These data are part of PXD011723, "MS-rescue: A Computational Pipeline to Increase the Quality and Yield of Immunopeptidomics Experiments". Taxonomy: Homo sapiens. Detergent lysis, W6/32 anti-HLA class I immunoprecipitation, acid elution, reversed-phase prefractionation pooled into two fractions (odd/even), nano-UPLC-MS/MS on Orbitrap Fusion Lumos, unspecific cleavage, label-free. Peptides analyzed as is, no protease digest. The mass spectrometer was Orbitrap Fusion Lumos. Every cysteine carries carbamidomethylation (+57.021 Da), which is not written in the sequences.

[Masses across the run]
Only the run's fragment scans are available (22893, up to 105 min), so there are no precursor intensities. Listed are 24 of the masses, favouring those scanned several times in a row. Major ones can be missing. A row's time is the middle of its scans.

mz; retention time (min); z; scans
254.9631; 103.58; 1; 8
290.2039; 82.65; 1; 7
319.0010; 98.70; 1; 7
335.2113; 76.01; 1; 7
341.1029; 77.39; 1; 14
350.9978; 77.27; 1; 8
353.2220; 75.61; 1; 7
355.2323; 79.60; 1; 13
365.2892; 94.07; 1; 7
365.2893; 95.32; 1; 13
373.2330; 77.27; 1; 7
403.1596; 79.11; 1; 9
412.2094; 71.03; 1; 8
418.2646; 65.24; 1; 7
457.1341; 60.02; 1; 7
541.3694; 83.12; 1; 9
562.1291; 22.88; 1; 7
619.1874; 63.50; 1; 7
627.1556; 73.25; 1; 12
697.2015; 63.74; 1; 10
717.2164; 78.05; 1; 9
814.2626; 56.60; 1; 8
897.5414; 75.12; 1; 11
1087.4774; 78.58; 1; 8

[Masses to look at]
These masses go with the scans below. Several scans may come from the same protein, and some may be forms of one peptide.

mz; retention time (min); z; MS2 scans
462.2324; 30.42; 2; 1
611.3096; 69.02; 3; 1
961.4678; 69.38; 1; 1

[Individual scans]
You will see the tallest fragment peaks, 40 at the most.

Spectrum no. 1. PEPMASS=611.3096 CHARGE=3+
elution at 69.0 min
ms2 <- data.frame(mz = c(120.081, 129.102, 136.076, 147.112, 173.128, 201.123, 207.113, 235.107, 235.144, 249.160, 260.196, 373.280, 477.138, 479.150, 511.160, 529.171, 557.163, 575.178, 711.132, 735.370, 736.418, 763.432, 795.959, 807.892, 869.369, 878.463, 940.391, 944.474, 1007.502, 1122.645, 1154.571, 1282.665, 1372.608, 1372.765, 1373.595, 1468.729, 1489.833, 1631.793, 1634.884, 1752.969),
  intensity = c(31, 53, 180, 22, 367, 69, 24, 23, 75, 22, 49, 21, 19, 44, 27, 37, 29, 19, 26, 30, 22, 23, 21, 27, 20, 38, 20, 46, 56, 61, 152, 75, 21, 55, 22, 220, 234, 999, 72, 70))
Interpretation: SIYGEKFEDENFILK
Assignment confidence: 99%
Source protein: Peptidyl-prolyl cis-trans isomerase A (PPIA, P62937)
Assigned peaks:
| m/z | ion |
|---|---|
| 120.081 | immonium F |
| 129.102 | y1-H2O |
| 136.076 | immonium Y |
| 147.112 | y1 |
| 173.128 | a2 |
| 201.123 | b2 |
| 260.196 | y2 |
| 373.280 | y3 |
| 763.432 | y6 |
| 807.892 | y13-NH3 2+ |
| 878.463 | y7 |
| 1007.502 | y8 |
| 1154.571 | y9 |
| 1282.665 | y10 |
| 1468.729 | y12 |
| 1631.793 | y13 |

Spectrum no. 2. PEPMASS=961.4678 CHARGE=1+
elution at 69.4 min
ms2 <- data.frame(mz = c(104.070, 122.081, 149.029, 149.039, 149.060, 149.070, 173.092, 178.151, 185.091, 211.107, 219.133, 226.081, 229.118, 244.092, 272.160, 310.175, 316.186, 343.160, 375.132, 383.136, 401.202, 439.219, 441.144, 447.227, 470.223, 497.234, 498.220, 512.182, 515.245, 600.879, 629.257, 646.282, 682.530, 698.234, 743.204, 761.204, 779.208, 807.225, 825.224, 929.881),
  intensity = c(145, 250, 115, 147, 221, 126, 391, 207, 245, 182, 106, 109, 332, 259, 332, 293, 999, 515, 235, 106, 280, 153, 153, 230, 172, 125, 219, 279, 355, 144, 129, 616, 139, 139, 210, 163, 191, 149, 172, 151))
Interpretation: TAVENMPSL
Assignment confidence: 99%
Source protein: Fatty acid synthase (FASN, P49327)
Assigned peaks:
| m/z | ion |
|---|---|
| 173.092 | b2 |
| 219.133 | y2 |
| 272.160 | b3 |
| 316.186 | y3 |
| 343.160 | internal VEN |
| 375.132 | internal ENM |
| 401.202 | b4 |
| 447.227 | y4 |
| 497.234 | b5-H2O |
| 498.220 | b5-NH3 |
| 515.245 | b5 |
| 629.257 | b6-NH3 |
| 646.282 | b6 |

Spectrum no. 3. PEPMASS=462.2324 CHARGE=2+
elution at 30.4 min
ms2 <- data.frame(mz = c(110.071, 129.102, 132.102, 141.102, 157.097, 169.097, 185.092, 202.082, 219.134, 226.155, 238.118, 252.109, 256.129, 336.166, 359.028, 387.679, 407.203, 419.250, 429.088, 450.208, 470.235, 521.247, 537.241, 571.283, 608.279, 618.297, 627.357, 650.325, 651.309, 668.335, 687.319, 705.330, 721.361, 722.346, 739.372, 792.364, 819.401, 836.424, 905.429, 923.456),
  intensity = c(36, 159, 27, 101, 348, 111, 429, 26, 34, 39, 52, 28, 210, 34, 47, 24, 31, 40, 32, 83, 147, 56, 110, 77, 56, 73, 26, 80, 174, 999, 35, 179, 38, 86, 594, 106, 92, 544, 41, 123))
Interpretation: SPAPTHNSL
Assignment confidence: 99%
Source protein: Fatty acid synthase (FASN, P49327)
Assigned peaks:
| m/z | ion |
|---|---|
| 110.071 | immonium H |
| 132.102 | y1 |
| 141.102 | internal PA-CO |
| 157.097 | a2 |
| 169.097 | internal PA |
| 185.092 | b2 |
| 202.082 | internal NS |
| 219.134 | y2 |
| 238.118 | b3-H2O |
| 252.109 | internal HN |
| 256.129 | b3 |
| 336.166 | internal PTH |
| 387.679 | b8-H2O 2+ |
| 407.203 | internal APTH |
| 450.208 | internal PTHN |
| 470.235 | y4 |
| 537.241 | internal PTHNS |
| 571.283 | y5 |
| 618.297 | internal PAPTHN |
| 650.325 | y6-H2O |
| 651.309 | y6-NH3 |
| 668.335 | y6 |
| 687.319 | b7-H2O |
| 705.330 | b7 |
| 721.361 | y7-H2O |
| 722.346 | y7-NH3 |
| 739.372 | y7 |
| 792.364 | b8 |
| 819.401 | y8-NH3 |
| 836.424 | y8 |
| 923.456 | precursor |

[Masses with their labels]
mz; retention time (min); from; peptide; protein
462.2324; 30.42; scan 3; SPAPTHNSL; FASN
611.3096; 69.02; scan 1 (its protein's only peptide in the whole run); SIYGEKFEDENFILK; PPIA (rests on one peptide)
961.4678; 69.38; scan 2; TAVENMPSL; FASN

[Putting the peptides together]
- Scans 2 and 3: 2 peptides of Fatty acid synthase (FASN, P49327). These scans cover residues 1230-1238 and 2326-2334 of its 2511 residues.